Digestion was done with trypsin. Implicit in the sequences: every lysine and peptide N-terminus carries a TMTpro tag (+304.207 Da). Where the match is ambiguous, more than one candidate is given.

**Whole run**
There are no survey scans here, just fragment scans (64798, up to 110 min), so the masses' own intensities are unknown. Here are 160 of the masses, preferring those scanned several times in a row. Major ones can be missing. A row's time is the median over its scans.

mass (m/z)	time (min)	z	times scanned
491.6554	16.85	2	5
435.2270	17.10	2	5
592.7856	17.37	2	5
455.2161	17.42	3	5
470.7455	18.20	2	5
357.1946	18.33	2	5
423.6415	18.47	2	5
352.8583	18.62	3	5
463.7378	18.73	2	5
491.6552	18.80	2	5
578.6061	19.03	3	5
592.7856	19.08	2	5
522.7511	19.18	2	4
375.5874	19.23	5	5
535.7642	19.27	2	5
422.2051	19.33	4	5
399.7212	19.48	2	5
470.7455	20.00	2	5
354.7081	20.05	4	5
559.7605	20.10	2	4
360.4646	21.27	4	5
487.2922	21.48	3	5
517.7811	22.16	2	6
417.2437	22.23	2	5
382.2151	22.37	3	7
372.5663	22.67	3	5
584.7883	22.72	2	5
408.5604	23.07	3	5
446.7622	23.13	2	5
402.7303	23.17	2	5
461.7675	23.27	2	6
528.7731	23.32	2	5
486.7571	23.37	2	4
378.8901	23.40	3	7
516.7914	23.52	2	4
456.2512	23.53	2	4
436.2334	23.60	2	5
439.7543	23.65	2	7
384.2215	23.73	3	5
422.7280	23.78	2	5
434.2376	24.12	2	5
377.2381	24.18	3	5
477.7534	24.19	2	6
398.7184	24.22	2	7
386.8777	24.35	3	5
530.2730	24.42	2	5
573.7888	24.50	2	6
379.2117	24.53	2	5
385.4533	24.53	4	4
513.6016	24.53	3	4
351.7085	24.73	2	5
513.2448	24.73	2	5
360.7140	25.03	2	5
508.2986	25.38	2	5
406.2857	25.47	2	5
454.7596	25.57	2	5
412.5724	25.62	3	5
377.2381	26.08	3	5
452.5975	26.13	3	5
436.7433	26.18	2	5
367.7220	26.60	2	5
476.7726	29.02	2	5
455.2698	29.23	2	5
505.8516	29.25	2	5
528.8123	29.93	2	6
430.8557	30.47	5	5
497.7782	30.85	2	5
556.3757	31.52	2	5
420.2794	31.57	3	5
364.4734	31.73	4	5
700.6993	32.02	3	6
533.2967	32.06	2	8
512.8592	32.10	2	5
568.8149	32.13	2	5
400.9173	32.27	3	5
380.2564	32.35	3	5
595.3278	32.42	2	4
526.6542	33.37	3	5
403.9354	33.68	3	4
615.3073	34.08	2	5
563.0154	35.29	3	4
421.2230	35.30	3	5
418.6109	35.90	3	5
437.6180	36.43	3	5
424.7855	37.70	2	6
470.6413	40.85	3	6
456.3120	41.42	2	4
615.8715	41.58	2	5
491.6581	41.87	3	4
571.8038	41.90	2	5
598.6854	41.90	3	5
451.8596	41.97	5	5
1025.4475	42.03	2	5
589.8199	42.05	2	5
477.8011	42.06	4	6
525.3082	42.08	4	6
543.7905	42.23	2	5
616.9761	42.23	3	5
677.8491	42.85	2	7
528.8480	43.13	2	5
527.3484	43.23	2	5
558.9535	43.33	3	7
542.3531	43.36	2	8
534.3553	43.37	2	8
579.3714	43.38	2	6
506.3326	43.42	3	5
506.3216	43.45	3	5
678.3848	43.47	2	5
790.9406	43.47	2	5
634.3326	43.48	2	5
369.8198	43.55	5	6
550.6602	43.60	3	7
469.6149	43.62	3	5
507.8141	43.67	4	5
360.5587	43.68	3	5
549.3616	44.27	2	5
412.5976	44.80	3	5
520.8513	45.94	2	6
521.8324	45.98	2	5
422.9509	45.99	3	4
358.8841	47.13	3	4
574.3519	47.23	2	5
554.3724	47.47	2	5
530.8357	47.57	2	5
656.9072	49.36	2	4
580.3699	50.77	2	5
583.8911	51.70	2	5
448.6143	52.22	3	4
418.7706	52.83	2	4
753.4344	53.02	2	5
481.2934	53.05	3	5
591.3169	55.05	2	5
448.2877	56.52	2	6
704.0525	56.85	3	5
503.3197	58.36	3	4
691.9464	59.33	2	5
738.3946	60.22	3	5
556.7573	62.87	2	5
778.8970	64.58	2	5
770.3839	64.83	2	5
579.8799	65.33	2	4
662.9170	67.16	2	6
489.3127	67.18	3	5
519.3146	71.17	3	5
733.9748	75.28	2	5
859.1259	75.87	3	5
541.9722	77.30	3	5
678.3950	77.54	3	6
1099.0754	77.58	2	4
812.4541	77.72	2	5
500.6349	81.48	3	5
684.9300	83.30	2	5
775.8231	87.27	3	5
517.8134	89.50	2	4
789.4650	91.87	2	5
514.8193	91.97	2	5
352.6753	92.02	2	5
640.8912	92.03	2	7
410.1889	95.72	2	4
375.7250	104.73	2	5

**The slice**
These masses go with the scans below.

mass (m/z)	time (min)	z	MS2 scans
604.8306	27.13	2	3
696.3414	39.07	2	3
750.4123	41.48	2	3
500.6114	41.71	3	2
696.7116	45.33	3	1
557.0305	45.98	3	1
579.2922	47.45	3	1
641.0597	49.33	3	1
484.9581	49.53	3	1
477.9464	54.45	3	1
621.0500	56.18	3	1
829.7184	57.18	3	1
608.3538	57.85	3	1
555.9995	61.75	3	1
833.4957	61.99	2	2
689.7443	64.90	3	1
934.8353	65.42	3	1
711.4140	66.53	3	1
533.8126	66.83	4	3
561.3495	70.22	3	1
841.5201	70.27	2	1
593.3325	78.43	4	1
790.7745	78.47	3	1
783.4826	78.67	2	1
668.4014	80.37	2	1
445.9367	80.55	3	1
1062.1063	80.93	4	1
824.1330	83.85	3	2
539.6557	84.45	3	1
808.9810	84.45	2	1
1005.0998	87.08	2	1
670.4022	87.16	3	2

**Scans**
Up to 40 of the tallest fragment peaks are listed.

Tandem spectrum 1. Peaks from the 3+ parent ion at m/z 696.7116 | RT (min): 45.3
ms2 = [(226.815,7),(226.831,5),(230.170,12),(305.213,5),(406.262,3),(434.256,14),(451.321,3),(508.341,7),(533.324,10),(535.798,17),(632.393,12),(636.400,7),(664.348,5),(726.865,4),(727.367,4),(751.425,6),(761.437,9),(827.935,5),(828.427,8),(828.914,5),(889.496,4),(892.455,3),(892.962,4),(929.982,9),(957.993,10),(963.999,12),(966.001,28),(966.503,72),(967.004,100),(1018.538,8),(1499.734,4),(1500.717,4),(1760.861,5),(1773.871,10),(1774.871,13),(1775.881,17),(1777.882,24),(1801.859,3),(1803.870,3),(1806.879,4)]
Possible identities:
#1 EVVEQEYRDQGK - 0.99
Labelled peaks:
* 451.32 = y1
* 508.34 = y2
* 636.40 = y3
* 751.43 = y4
* 535.80 = y6++
* 664.35 = y8++
* 827.94 = y11++
* 434.26 = b1
* 533.32 = b2
* 632.39 = b3
* 761.44 = b4
* 889.50 = b5
* 1018.54 = b6
* 726.87 = b9++
* 406.26 = a1
* 305.21 = cleaved tag
* 727.37 = b9++ isotope

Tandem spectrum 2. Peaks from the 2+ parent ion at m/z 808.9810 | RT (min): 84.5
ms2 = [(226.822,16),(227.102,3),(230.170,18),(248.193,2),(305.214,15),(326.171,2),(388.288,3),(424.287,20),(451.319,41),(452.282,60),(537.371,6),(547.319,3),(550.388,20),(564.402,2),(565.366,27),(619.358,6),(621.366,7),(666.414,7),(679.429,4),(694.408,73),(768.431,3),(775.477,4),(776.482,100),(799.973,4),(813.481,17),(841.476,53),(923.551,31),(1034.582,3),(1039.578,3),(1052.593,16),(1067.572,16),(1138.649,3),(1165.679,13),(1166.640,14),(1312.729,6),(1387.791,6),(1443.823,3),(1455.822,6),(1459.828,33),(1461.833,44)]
Possible identities:
#1 FIEFPEVK - 0.99
Labelled peaks:
* 451.32 = y1
* 550.39 = y2
* 679.43 = y3
* 776.48 = y4
* 923.55 = y5
* 1052.59 = y6
* 1165.68 = y7
* 452.28 = b1
* 565.37 = b2
* 694.41 = b3
* 841.48 = b4
* 1067.57 = b6
* 1166.64 = b7
* 1034.58 = y6-H2O
* 424.29 = a1
* 537.37 = a2
* 666.41 = a3
* 813.48 = a4
* 1039.58 = a6
* 1138.65 = a7
* 799.97 = precursor-H2O++
* 227.10 = int PE
* 326.17 = int PEV
* 305.21 = cleaved tag

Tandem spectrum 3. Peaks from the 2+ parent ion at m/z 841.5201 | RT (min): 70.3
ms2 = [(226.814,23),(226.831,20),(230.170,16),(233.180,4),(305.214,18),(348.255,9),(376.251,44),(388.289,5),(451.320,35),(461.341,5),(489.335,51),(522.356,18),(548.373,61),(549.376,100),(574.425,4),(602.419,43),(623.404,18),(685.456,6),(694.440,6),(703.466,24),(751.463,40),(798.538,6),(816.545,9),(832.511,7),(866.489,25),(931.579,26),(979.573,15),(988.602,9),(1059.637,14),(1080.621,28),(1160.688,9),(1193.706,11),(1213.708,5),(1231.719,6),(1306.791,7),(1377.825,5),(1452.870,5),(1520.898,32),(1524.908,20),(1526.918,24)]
Possible identities:
#1 ALITIDGATAK - 0.99
Labelled peaks:
* 451.32 = y1
* 522.36 = y2
* 623.40 = y3
* 694.44 = y4
* 751.46 = y5
* 866.49 = y6
* 979.57 = y7
* 1080.62 = y8
* 1193.71 = y9
* 1306.79 = y10
* 376.25 = b1
* 489.34 = b2
* 602.42 = b3
* 703.47 = b4
* 816.55 = b5
* 931.58 = b6
* 988.60 = b7
* 1059.64 = b8
* 1160.69 = b9
* 1231.72 = b10
* 685.46 = b4-H2O
* 798.54 = b5-H2O
* 1213.71 = b10-H2O
* 348.26 = a1
* 461.34 = a2
* 574.43 = a3
* 832.51 = precursor-H2O++
* 305.21 = cleaved tag

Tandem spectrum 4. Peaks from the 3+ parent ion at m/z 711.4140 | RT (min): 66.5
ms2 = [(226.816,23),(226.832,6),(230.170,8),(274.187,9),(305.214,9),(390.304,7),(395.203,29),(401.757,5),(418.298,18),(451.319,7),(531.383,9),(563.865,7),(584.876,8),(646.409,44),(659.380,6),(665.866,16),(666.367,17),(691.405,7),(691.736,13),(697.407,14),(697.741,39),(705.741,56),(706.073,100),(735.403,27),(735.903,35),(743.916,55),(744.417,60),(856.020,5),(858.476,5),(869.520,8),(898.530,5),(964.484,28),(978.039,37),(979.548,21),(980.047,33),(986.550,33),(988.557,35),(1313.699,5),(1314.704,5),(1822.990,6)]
Possible identities:
#1 LIDRPIRPVFPEGYR - 0.99
Labelled peaks:
* 395.20 = y3
* 964.48 = y8
* 665.87 = y11++
* 743.92 = y12++
* 418.30 = b1
* 531.38 = b2
* 646.41 = b3
* 401.76 = b4++
* 584.88 = b7++
* 869.52 = b12++
* 1313.70 = y11-NH3
* 735.40 = y12-NH3++
* 390.30 = a1
* 705.74 = precursor-NH3+++
* 305.21 = cleaved tag
* 666.37 = y11++ isotope
* 706.07 = precursor-NH3+++ isotope
* 735.90 = y12-NH3++ isotope
* 744.42 = y12++ isotope
* 1314.70 = y11-NH3 isotope

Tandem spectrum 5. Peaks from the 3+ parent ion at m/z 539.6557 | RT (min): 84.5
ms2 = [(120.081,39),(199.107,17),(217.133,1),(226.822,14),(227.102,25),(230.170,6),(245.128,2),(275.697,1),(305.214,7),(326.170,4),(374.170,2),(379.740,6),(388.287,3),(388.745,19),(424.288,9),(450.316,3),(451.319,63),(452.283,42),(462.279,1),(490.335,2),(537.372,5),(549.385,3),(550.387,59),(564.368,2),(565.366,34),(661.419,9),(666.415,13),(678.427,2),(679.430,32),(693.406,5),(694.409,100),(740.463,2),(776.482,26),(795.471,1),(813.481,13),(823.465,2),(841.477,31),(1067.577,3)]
Same neutral mass as scan 2, at another charge and at about the same time. The peaks in common include scan 2's b2, b3, b4, b6, y1, y2, y3 and y4.
Possible identities:
#1 FIEFPEVK - 0.99
Labelled peaks:
* 451.32 = y1
* 550.39 = y2
* 275.70 = y2++
* 679.43 = y3
* 776.48 = y4
* 388.75 = y4++
* 462.28 = y5++
* 452.28 = b1
* 565.37 = b2
* 694.41 = b3
* 841.48 = b4
* 1067.58 = b6
* 661.42 = y3-H2O
* 379.74 = y4-H2O++
* 823.47 = b4-H2O
* 424.29 = a1
* 537.37 = a2
* 666.42 = a3
* 813.48 = a4
* 199.11 = int PE-CO
* 217.13 = int FP-CO
* 227.10 = int PE
* 245.13 = int FP
* 326.17 = int PEV
* 374.17 = int EFP
* 120.08 = imm(F)
* 305.21 = cleaved tag

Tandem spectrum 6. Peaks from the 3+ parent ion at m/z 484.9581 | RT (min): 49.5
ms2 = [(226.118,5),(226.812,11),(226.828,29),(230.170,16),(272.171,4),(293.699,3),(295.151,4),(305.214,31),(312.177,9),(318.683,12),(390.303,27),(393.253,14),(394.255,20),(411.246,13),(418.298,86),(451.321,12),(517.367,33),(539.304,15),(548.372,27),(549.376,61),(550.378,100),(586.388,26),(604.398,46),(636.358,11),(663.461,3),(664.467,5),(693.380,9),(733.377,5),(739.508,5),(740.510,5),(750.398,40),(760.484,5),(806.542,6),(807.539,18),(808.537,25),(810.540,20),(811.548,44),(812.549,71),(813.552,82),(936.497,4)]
Possible identities:
#1 LVSVGGPQVHR - 0.99
Labelled peaks:
* 312.18 = y2
* 411.25 = y3
* 539.30 = y4
* 636.36 = y5
* 318.68 = y5++
* 693.38 = y6
* 750.40 = y7
* 936.50 = y9
* 418.30 = b1
* 517.37 = b2
* 604.40 = b3
* 760.48 = b5
* 295.15 = y2-NH3
* 733.38 = y7-NH3
* 586.39 = b3-H2O
* 390.30 = a1
* 305.21 = cleaved tag

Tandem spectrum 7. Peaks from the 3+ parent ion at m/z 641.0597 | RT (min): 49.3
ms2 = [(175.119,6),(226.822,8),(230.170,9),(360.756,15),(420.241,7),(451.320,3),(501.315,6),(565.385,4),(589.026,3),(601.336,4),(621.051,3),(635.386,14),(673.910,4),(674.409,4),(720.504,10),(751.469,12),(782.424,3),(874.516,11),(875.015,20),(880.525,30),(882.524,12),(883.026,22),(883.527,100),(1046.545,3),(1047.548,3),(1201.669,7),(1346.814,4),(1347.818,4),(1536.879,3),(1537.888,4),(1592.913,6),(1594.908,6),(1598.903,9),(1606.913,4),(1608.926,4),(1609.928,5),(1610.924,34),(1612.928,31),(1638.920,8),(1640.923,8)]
Possible identities:
#1 DFKSDIKR - 0.90
Labelled peaks:
* 175.12 = y1
* 720.50 = y3
* 360.76 = y3++
* 751.47 = y7++
* 501.32 = y7+++
* 420.24 = b1
* 1201.67 = b5
* 601.34 = b5++
* 635.39 = precursor-NH3+++

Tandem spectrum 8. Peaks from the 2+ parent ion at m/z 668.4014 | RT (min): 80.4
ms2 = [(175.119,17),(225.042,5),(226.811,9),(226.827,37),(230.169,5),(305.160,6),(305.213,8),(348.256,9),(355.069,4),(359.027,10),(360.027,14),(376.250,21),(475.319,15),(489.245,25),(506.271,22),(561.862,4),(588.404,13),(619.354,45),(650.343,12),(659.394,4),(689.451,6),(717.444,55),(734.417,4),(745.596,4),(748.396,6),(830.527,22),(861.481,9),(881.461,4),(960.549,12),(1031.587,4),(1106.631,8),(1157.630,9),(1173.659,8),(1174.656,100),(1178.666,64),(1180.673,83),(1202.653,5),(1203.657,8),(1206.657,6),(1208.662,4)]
Possible identities:
#1 AVLEIPSFR - 0.99
Labelled peaks:
* 175.12 = y1
* 506.27 = y4
* 619.35 = y5
* 748.40 = y6
* 861.48 = y7
* 960.55 = y8
* 376.25 = b1
* 475.32 = b2
* 588.40 = b3
* 717.44 = b4
* 830.53 = b5
* 305.16 = y2-NH3
* 489.25 = y4-NH3
* 348.26 = a1
* 689.45 = a4
* 659.39 = precursor-H2O++
* 305.21 = cleaved tag

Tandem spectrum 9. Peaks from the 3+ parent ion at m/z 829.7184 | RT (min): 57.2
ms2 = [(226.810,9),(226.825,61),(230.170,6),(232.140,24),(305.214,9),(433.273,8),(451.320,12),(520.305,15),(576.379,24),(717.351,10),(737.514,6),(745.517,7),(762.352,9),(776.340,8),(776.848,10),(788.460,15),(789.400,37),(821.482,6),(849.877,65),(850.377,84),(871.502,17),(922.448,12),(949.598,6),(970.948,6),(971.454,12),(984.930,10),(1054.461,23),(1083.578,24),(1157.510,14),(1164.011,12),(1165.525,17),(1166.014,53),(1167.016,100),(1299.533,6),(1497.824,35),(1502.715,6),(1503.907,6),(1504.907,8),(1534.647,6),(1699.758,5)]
Possible identities:
#1 GASPGDFPREDYETNWEGR - 0.90
Labelled peaks:
* 232.14 = y2
* 762.35 = y6
* 1054.46 = y8
* 776.34 = y12++
* 849.88 = y13++
* 433.27 = b2
* 520.31 = b3
* 789.40 = b6
* 717.35 = b11++
* 970.95 = b15++
* 1534.65 = y12-NH3
* 305.21 = cleaved tag
* 776.85 = y12++ isotope
* 850.38 = y13++ isotope
* 971.45 = b15++ isotope

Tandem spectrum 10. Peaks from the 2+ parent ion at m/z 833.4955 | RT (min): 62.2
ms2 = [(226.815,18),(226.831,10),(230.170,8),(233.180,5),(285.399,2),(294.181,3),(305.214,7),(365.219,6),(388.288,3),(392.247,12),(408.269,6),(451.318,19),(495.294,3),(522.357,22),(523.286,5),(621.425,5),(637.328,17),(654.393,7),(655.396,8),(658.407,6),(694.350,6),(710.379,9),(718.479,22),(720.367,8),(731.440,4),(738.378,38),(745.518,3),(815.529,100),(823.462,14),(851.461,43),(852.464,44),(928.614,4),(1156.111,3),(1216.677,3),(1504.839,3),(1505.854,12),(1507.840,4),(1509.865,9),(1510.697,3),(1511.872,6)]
Possible identities:
#1 SMNTLPPVAK - 0.99
Labelled peaks:
* 451.32 = y1
* 522.36 = y2
* 621.43 = y3
* 718.48 = y4
* 815.53 = y5
* 408.27 = y5++
* 928.61 = y6
* 392.25 = b1
* 523.29 = b2
* 637.33 = b3
* 738.38 = b4
* 851.46 = b5
* 720.37 = b4-H2O
* 495.29 = a2
* 710.38 = a4
* 823.46 = a5
* 294.18 = int PPV
* 365.22 = int PPVA
* 305.21 = cleaved tag
* 852.46 = b5 isotope

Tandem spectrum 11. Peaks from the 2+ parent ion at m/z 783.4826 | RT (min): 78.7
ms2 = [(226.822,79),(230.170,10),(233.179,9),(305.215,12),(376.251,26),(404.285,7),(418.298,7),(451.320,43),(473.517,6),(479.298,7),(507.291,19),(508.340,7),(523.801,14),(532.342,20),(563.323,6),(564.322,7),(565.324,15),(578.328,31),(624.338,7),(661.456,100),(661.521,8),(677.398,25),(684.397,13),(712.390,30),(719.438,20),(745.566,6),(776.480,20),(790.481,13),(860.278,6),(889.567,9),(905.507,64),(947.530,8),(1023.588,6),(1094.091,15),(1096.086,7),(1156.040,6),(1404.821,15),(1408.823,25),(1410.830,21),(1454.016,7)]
Possible identities:
#1 AMAVLDPIK - 0.99
Labelled peaks:
* 451.32 = y1
* 661.46 = y3
* 776.48 = y4
* 889.57 = y5
* 376.25 = b1
* 507.29 = b2
* 578.33 = b3
* 677.40 = b4
* 790.48 = b5
* 905.51 = b6
* 479.30 = a2
* 305.22 = cleaved tag

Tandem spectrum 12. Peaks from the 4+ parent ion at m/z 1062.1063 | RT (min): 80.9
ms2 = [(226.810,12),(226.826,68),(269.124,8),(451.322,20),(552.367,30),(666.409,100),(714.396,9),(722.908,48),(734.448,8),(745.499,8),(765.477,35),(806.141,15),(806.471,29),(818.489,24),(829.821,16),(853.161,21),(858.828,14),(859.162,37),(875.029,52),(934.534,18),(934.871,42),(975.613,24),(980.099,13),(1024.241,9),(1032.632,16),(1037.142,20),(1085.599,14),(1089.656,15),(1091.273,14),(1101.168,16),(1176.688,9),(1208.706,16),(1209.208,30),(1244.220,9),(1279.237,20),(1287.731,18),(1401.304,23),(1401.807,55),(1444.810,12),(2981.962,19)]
Possible identities:
#1 GRDITEINKIPLLQTDASINPGNSGGPLVNTK - 0.80
#2 GRDITEINKIPLIQTDASINPGNSGGPLVNTK - 0.10
Labelled peaks for the first candidate:
* 451.32 = y1
* 552.37 = y2
* 666.41 = y3
* 765.48 = y4
* 975.61 = y6
* 1032.63 = y7
* 1089.66 = y8
* 1176.69 = y9
* 1444.81 = y12
* 722.91 = y12++
* 818.49 = b9++
* 875.03 = b10++
* 980.10 = b12++
* 1208.71 = b16++
* 806.14 = b16+++
* 1244.22 = b17++
* 829.82 = b17+++
* 1287.73 = b18++
* 858.83 = b18+++
* 1401.30 = b20++
* 934.53 = b20+++
* 714.40 = y12-NH3++
* 1279.24 = b18-NH3++
* 269.12 = int NPG
* 806.47 = b16+++ isotope
* 859.16 = b18+++ isotope
* 934.87 = b20+++ isotope
* 1209.21 = b16++ isotope
* 1401.81 = b20++ isotope

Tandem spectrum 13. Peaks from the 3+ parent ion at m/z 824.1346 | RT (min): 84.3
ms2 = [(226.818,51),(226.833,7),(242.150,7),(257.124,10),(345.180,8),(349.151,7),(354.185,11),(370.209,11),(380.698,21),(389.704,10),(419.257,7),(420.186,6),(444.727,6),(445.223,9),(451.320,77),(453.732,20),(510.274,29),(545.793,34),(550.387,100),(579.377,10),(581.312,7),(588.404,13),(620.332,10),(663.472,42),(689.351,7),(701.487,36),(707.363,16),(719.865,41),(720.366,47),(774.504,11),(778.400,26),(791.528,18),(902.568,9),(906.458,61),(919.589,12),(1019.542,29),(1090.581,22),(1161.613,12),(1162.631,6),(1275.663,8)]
Possible identities:
#1 NSNSAQIAANYLQQIVK - 0.99
Labelled peaks:
* 451.32 = y1
* 550.39 = y2
* 663.47 = y3
* 791.53 = y4
* 919.59 = y5
* 419.26 = b1
* 620.33 = b3
* 707.36 = b4
* 778.40 = b5
* 906.46 = b6
* 1019.54 = b7
* 1090.58 = b8
* 1161.61 = b9
* 1275.66 = b10
* 774.50 = y4-NH3
* 902.57 = y5-NH3
* 689.35 = b4-H2O
* 242.15 = int QI
* 257.12 = int QQ
* 349.15 = int ANY
* 370.21 = int LQQ
* 420.19 = int AANY

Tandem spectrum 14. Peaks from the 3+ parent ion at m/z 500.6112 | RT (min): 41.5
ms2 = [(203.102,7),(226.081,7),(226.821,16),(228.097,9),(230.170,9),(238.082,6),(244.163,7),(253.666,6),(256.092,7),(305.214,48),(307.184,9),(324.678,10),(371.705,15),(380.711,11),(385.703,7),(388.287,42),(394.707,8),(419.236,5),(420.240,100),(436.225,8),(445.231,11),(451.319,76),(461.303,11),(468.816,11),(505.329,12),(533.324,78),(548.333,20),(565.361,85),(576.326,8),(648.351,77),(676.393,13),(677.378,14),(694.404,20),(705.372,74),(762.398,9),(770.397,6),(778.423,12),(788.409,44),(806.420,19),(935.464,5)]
Possible identities:
#1 DLDGTENK - 0.60
#2 DIDGTENK - 0.35
Labelled peaks for the first candidate:
* 451.32 = y1
* 565.36 = y2
* 694.40 = y3
* 420.24 = b1
* 533.32 = b2
* 648.35 = b3
* 705.37 = b4
* 806.42 = b5
* 935.46 = b6
* 548.33 = y2-NH3
* 676.39 = y3-H2O
* 677.38 = y3-NH3
* 778.42 = y4-NH3
* 788.41 = b5-H2O
* 505.33 = a2
* 305.21 = cleaved tag

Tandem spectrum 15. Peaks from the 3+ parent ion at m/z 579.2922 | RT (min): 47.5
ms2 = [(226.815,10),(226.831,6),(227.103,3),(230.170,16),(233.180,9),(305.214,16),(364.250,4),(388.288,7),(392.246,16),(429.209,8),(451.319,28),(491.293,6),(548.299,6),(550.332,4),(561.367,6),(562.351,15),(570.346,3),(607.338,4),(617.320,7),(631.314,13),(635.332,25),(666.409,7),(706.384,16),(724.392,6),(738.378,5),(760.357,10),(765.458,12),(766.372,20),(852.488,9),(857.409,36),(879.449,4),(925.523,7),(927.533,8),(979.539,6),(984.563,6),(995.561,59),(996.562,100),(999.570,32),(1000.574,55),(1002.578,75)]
Possible identities:
#1 ENSMLPEAEQQR - 0.99
Labelled peaks:
* 631.31 = y5
* 760.36 = y6
* 857.41 = y7
* 429.21 = y7++
* 548.30 = b2
* 635.33 = b3
* 766.37 = b4
* 879.45 = b5
* 617.32 = b3-H2O
* 607.34 = a3
* 738.38 = a4
* 305.21 = cleaved tag

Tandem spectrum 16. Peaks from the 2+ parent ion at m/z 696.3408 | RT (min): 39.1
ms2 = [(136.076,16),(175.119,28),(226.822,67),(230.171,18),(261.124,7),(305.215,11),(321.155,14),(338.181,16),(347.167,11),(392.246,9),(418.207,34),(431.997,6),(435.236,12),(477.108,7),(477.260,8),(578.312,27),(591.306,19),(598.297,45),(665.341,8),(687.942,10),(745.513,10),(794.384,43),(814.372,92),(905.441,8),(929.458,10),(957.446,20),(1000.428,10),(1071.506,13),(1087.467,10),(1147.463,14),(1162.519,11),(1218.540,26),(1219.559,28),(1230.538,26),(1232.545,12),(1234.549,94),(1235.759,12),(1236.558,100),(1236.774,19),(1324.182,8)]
Possible identities:
#1 SADSEYPYR - 0.99
Labelled peaks:
* 175.12 = y1
* 338.18 = y2
* 435.24 = y3
* 598.30 = y4
* 814.37 = y6
* 1000.43 = y8
* 392.25 = b1
* 578.31 = b3
* 665.34 = b4
* 794.38 = b5
* 957.45 = b6
* 321.16 = y2-NH3
* 418.21 = y3-NH3
* 929.46 = a6
* 136.08 = imm(Y)
* 305.22 = cleaved tag

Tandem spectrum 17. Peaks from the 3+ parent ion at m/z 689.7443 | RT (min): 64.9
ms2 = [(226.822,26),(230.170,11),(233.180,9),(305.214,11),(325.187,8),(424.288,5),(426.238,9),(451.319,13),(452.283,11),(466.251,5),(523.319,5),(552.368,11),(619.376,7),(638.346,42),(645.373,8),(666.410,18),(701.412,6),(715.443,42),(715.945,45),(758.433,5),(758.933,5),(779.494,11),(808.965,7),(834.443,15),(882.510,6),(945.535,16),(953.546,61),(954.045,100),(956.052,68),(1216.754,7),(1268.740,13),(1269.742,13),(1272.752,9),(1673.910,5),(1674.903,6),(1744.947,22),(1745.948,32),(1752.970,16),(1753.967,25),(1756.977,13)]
Possible identities:
#1 FADGRPVQLINTK - 0.99
Labelled peaks:
* 451.32 = y1
* 552.37 = y2
* 666.41 = y3
* 779.49 = y4
* 1216.75 = y8
* 715.44 = y10++
* 452.28 = b1
* 523.32 = b2
* 638.35 = b3
* 426.24 = b5++
* 701.41 = b10++
* 758.43 = b11++
* 834.44 = b5-NH3
* 466.25 = b6-NH3++
* 424.29 = a1
* 325.19 = int PVQ
* 305.21 = cleaved tag
* 715.95 = y10++ isotope
* 758.93 = b11++ isotope

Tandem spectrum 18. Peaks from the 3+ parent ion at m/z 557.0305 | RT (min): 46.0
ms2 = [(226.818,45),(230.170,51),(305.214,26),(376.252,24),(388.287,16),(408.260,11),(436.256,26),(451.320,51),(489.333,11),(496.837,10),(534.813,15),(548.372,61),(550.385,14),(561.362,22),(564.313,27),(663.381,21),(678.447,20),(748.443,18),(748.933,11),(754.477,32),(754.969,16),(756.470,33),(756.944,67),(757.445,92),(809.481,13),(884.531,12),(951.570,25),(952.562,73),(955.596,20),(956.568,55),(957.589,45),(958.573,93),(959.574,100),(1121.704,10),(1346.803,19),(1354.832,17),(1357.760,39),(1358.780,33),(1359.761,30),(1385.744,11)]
Possible identities:
#1 AIKAEPK - 0.90
Labelled peaks:
* 451.32 = y1
* 548.37 = y2
* 748.44 = y4
* 376.25 = b1
* 489.33 = b2
* 496.84 = b4++
* 1121.70 = b5
* 561.36 = b5++
* 305.21 = cleaved tag

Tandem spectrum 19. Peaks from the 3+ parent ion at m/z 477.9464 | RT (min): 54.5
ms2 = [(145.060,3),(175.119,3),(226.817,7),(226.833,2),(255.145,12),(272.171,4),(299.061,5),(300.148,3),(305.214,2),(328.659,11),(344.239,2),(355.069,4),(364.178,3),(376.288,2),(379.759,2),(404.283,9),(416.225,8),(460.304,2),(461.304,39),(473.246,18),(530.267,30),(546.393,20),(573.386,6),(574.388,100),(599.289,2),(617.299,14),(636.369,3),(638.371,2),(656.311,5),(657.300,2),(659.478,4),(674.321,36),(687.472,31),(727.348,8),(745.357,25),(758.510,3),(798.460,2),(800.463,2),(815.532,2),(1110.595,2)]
Possible identities:
#1 VGLIAGSGGGSPR - 0.99
Labelled peaks:
* 175.12 = y1
* 272.17 = y2
* 416.23 = y4
* 473.25 = y5
* 530.27 = y6
* 617.30 = y7
* 674.32 = y8
* 745.36 = y9
* 404.28 = b1
* 461.30 = b2
* 574.39 = b3
* 687.47 = b4
* 758.51 = b5
* 815.53 = b6
* 255.15 = y2-NH3
* 599.29 = y7-H2O
* 300.15 = y7-H2O++
* 656.31 = y8-H2O
* 657.30 = y8-NH3
* 328.66 = y8-H2O++
* 727.35 = y9-H2O
* 364.18 = y9-H2O++
* 376.29 = a1
* 546.39 = a3
* 659.48 = a4
* 145.06 = int GS
* 305.21 = cleaved tag

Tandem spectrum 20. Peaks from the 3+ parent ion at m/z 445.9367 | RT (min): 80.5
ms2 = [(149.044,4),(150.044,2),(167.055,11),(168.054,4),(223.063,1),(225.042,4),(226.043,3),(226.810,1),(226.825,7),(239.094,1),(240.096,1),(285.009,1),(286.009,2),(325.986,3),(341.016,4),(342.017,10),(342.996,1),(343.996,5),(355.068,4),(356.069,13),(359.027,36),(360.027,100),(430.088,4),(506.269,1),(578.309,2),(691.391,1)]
Possible identities:
#1 AVLEIPSFR - 0.60
#2 something unlisted - 0.40
Labelled peaks:
* 506.27 = y4

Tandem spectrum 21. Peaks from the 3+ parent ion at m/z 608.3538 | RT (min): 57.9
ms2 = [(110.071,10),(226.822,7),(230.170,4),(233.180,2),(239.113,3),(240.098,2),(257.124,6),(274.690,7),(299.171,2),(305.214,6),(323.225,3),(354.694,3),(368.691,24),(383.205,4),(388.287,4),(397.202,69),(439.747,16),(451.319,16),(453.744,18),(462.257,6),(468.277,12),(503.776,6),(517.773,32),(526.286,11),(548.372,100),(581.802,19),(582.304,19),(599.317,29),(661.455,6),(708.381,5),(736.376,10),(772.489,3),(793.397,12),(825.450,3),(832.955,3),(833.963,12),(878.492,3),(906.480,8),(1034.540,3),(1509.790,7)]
Possible identities:
#1 YMHGIQQIPK - 0.99
Labelled peaks:
* 451.32 = y1
* 548.37 = y2
* 274.69 = y2++
* 661.46 = y3
* 468.28 = b1
* 599.32 = b2
* 736.38 = b3
* 368.69 = b3++
* 793.40 = b4
* 397.20 = b4++
* 906.48 = b5
* 453.74 = b5++
* 1034.54 = b6
* 517.77 = b6++
* 581.80 = b7++
* 772.49 = y4-NH3
* 708.38 = a3
* 878.49 = a5
* 257.12 = int QQ
* 299.17 = int GIQ
* 110.07 = imm(H)
* 305.21 = cleaved tag
* 582.30 = b7++ isotope

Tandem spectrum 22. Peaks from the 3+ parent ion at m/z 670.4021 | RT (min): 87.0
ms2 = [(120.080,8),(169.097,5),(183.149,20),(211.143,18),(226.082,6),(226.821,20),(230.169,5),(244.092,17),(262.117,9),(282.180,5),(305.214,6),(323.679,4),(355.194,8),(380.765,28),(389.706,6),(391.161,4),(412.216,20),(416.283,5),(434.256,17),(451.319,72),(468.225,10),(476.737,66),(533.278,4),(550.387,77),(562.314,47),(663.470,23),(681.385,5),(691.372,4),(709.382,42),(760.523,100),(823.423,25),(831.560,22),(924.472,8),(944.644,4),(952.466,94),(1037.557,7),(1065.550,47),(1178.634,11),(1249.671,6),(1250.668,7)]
Possible identities:
#1 EQFNELIAPLVK - 0.99
Labelled peaks:
* 451.32 = y1
* 550.39 = y2
* 663.47 = y3
* 760.52 = y4
* 380.77 = y4++
* 831.56 = y5
* 416.28 = y5++
* 944.64 = y6
* 434.26 = b1
* 562.31 = b2
* 709.38 = b3
* 823.42 = b4
* 952.47 = b5
* 1065.55 = b6
* 1178.63 = b7
* 1249.67 = b8
* 691.37 = b3-H2O
* 681.39 = a3
* 924.47 = a5
* 1037.56 = a6
* 169.10 = int AP
* 183.15 = int PL-CO
* 211.14 = int PL
* 226.08 = int NE-H2O
* 244.09 = int NE
* 262.12 = int FN
* 282.18 = int IAP
* 391.16 = int FNE
* 120.08 = imm(F)
* 305.21 = cleaved tag
* 1250.67 = b8 isotope

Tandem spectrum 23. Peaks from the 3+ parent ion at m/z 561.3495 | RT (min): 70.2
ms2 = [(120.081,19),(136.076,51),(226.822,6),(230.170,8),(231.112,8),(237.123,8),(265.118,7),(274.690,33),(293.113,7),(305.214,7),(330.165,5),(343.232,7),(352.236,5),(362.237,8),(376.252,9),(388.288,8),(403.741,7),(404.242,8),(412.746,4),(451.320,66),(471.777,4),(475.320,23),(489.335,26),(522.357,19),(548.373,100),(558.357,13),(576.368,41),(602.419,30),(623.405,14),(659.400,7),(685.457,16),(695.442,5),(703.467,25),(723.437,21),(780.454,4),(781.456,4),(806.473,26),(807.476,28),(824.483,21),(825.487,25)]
Same neutral mass as scan 3, in a different charge state and at about the same time. The peaks in common include that scan's b1, b2, b3, b4, y1, y2 and y3.
Possible identities:
#1 ALITIDGATAK - 0.99
Labelled peaks:
* 451.32 = y1
* 522.36 = y2
* 623.41 = y3
* 376.25 = b1
* 489.34 = b2
* 602.42 = b3
* 703.47 = b4
* 685.46 = b4-H2O
* 330.17 = int TID
* 305.21 = cleaved tag

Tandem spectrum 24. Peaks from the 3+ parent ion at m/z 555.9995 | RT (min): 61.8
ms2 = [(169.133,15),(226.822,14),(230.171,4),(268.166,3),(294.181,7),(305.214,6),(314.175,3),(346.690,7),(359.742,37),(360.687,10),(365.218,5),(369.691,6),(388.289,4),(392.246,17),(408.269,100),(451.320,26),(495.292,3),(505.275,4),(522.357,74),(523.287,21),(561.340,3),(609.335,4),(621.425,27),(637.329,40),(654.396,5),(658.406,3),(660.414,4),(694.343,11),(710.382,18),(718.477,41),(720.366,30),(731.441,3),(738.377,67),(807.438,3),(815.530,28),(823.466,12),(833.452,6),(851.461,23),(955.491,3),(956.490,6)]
Same neutral mass as scan 10, at another charge and at about the same time. Shared peaks include scan 10's b4, b5, y1, y2, y3, y4, y5 and y5++.
Possible identities:
#1 SMNTLPPVAK - 0.99
Labelled peaks:
* 451.32 = y1
* 522.36 = y2
* 621.43 = y3
* 718.48 = y4
* 359.74 = y4++
* 815.53 = y5
* 408.27 = y5++
* 392.25 = b1
* 523.29 = b2
* 637.33 = b3
* 738.38 = b4
* 851.46 = b5
* 505.28 = b2-H2O
* 720.37 = b4-H2O
* 833.45 = b5-H2O
* 495.29 = a2
* 609.34 = a3
* 710.38 = a4
* 823.47 = a5
* 268.17 = int PVA
* 294.18 = int PPV
* 365.22 = int PPVA
* 305.21 = cleaved tag

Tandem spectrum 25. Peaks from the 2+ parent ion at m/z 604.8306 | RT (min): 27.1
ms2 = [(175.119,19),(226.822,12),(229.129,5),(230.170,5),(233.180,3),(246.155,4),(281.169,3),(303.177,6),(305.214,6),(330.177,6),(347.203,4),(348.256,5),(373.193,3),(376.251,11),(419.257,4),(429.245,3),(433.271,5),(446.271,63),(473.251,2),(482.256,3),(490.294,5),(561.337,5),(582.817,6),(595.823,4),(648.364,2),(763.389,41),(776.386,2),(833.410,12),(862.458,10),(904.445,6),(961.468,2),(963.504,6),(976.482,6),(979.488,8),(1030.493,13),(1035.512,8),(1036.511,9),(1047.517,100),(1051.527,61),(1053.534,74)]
Possible identities:
#1 AGQSDVTAR - 0.99
Labelled peaks:
* 175.12 = y1
* 246.16 = y2
* 347.20 = y3
* 446.27 = y4
* 776.39 = y7
* 833.41 = y8
* 376.25 = b1
* 433.27 = b2
* 648.36 = b4
* 763.39 = b5
* 862.46 = b6
* 963.50 = b7
* 229.13 = y2-NH3
* 330.18 = y3-NH3
* 429.25 = y4-NH3
* 348.26 = a1
* 595.82 = precursor-H2O++
* 305.21 = cleaved tag

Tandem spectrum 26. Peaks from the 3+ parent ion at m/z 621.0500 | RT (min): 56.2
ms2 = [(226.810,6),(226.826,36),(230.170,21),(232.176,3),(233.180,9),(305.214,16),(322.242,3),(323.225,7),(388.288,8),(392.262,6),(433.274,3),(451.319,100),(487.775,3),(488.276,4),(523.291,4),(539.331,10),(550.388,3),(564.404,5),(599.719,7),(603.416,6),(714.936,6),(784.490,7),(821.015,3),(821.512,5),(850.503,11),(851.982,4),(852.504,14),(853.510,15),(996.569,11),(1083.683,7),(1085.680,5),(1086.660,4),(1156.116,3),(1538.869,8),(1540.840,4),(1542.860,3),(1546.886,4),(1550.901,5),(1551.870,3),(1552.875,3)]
Possible identities:
#1 QKPDFSVK - 0.99
Labelled peaks:
* 451.32 = y1
* 550.39 = y2
* 784.49 = y4
* 996.57 = y6
* 714.94 = y7++
* 433.27 = b1
* 539.33 = b4++
* 305.21 = cleaved tag

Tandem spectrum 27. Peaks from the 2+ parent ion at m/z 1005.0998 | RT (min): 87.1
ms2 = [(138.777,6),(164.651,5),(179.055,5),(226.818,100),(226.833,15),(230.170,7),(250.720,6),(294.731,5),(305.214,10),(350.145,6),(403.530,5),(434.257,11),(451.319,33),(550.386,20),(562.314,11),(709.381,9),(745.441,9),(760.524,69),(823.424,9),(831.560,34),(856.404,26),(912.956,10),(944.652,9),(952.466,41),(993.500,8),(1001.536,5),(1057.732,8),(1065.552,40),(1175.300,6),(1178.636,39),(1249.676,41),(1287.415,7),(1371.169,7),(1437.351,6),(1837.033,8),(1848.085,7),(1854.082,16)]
The same neutral mass as scan 22, in a different charge state and at about the same time. Recurring here: that scan's b6, b7, b8, y1, y2, y4, y5 and y6.
Possible identities:
#1 EQFNELIAPLVK - 0.99
Labelled peaks:
* 451.32 = y1
* 550.39 = y2
* 760.52 = y4
* 831.56 = y5
* 944.65 = y6
* 1057.73 = y7
* 434.26 = b1
* 562.31 = b2
* 709.38 = b3
* 823.42 = b4
* 952.47 = b5
* 1065.55 = b6
* 1178.64 = b7
* 1249.68 = b8
* 305.21 = cleaved tag

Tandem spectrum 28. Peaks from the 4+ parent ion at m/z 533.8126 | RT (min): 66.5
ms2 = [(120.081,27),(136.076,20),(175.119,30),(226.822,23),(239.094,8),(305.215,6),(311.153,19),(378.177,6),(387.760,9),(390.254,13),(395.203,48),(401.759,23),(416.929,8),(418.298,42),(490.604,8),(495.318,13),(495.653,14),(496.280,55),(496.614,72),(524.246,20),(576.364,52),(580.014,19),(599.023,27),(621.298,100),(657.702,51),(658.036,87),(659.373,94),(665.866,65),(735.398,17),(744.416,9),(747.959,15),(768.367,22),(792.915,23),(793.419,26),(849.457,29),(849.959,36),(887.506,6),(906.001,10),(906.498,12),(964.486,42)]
Same neutral mass as scan 4, at another charge and at about the same time. Recurring here: scan 4's b1, b4++, y3, y8 and y11++.
Possible identities:
#1 LIDRPIRPVFPEGYR - 0.99
Labelled peaks:
* 175.12 = y1
* 395.20 = y3
* 524.25 = y4
* 621.30 = y5
* 311.15 = y5++
* 768.37 = y6
* 964.49 = y8
* 665.87 = y11++
* 496.28 = y12+++
* 418.30 = b1
* 401.76 = b4++
* 390.25 = b7+++
* 580.01 = b12+++
* 599.02 = b13+++
* 378.18 = y3-NH3
* 735.40 = y12-NH3++
* 792.92 = y13-NH3++
* 849.46 = y14-NH3++
* 576.36 = b7-NH3++
* 747.96 = b10-NH3++
* 120.08 = imm(F)
* 136.08 = imm(Y)
* 305.22 = cleaved tag
* 496.61 = y12+++ isotope
* 793.42 = y13-NH3++ isotope
* 849.96 = y14-NH3++ isotope

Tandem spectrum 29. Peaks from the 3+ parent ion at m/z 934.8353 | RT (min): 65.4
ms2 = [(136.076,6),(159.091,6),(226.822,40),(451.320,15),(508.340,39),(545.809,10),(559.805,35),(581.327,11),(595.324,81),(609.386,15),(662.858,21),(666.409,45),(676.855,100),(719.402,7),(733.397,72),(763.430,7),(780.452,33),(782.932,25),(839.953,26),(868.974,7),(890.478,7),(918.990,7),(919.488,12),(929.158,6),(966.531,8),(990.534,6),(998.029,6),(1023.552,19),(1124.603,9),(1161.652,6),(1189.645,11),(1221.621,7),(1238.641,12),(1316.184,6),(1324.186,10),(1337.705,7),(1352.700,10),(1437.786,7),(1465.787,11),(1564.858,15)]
Possible identities:
#1 RMQAAGAQAYLVNTGWNGTGK - 0.99
Labelled peaks:
* 451.32 = y1
* 508.34 = y2
* 609.39 = y3
* 666.41 = y4
* 780.45 = y5
* 966.53 = y6
* 1023.55 = y7
* 1124.60 = y8
* 1238.64 = y9
* 1337.71 = y10
* 559.81 = b8++
* 1189.65 = b9
* 595.32 = b9++
* 1352.70 = b10
* 676.86 = b10++
* 1465.79 = b11
* 733.40 = b11++
* 1564.86 = b12
* 782.93 = b12++
* 839.95 = b13++
* 890.48 = b14++
* 918.99 = b15++
* 763.43 = y5-NH3
* 1221.62 = y9-NH3
* 1161.65 = a9
* 1437.79 = a11
* 929.16 = precursor-NH3+++
* 136.08 = imm(Y)
* 159.09 = imm(W)
* 919.49 = b15++ isotope

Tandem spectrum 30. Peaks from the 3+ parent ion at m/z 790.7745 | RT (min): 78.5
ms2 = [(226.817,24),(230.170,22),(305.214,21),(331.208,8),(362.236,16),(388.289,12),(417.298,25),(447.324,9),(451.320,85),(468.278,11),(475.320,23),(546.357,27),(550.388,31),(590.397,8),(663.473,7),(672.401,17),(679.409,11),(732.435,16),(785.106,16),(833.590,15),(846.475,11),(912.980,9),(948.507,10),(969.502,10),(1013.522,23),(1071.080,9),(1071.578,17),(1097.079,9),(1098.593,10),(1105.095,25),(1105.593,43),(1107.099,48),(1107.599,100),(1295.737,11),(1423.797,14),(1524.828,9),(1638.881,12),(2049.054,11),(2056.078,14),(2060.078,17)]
Possible identities:
#1 GIAWNTQSEMDLLRK - 0.99
Labelled peaks:
* 451.32 = y1
* 833.59 = y4
* 417.30 = y4++
* 1295.74 = y8
* 1423.80 = y9
* 1524.83 = y10
* 1638.88 = y11
* 912.98 = y12++
* 948.51 = y13++
* 362.24 = b1
* 475.32 = b2
* 546.36 = b3
* 732.44 = b4
* 846.48 = b5
* 590.40 = y2-NH3
* 447.32 = a2
* 785.11 = precursor-NH3+++
* 305.21 = cleaved tag

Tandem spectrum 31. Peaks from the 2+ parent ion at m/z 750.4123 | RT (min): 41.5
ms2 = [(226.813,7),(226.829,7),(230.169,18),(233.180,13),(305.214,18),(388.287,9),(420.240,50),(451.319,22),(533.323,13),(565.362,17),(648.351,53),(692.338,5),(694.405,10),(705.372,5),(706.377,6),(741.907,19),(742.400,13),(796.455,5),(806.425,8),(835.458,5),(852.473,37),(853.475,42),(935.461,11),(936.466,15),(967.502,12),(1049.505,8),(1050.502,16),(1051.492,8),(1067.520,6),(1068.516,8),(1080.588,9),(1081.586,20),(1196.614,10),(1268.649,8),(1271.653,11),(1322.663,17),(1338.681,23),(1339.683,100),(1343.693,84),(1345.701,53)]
Possible identities:
#1 DLDGTENK - 0.60
#2 DIDGTENK - 0.35
Labelled peaks for the first candidate:
* 451.32 = y1
* 565.36 = y2
* 694.41 = y3
* 852.47 = y5
* 967.50 = y6
* 1080.59 = y7
* 420.24 = b1
* 533.32 = b2
* 648.35 = b3
* 705.37 = b4
* 806.43 = b5
* 935.46 = b6
* 1049.51 = b7
* 305.21 = cleaved tag

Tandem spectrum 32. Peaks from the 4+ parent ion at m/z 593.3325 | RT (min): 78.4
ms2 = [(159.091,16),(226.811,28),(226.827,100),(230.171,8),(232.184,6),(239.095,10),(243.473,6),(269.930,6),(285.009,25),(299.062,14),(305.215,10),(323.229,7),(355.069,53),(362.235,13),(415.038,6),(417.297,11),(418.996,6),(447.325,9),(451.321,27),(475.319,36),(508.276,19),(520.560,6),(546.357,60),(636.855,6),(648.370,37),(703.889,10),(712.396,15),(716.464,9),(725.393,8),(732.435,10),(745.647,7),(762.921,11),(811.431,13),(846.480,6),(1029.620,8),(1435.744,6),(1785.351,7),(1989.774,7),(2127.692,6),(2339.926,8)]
Same neutral mass as scan 30, at another charge and at about the same time. Shared peaks include that scan's b1, b2, b3, b4, b5, y1 and y4++.
Possible identities:
#1 GIAWNTQSEMDLLRK - 0.99
Labelled peaks:
* 451.32 = y1
* 417.30 = y4++
* 648.37 = y8++
* 712.40 = y9++
* 762.92 = y10++
* 362.24 = b1
* 475.32 = b2
* 546.36 = b3
* 732.44 = b4
* 846.48 = b5
* 703.89 = y9-NH3++
* 811.43 = y11-NH3++
* 447.33 = a2
* 159.09 = imm(W)
* 305.22 = cleaved tag

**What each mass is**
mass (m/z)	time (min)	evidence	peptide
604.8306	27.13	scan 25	AGQSDVTAR
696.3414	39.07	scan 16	SADSEYPYR
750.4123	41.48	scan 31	DLDGTENK (I or L uncertain)
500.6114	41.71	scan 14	DLDGTENK (I or L uncertain)
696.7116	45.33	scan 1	EVVEQEYRDQGK
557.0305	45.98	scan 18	AIKAEPK
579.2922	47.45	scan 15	ENSMLPEAEQQR
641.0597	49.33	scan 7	DFKSDIKR
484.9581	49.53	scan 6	LVSVGGPQVHR
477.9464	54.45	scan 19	VGLIAGSGGGSPR
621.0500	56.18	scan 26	QKPDFSVK
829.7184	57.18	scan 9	GASPGDFPREDYETNWEGR
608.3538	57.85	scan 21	YMHGIQQIPK
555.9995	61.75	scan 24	SMNTLPPVAK
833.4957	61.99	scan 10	SMNTLPPVAK
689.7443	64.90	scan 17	FADGRPVQLINTK
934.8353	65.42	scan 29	RMQAAGAQAYLVNTGWNGTGK
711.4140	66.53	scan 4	LIDRPIRPVFPEGYR
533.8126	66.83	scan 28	LIDRPIRPVFPEGYR
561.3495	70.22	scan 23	ALITIDGATAK
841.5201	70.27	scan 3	ALITIDGATAK
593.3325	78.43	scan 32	GIAWNTQSEMDLLRK
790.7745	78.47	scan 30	GIAWNTQSEMDLLRK
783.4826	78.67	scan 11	AMAVLDPIK
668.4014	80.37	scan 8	AVLEIPSFR
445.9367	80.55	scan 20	AVLEIPSFR (uncertain)
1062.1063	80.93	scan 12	GRDITEINKIPLLQTDASINPGNSGGPLVNTK (I or L uncertain)
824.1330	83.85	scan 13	NSNSAQIAANYLQQIVK
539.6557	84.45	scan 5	FIEFPEVK
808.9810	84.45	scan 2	FIEFPEVK
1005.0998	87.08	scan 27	EQFNELIAPLVK
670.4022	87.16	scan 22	EQFNELIAPLVK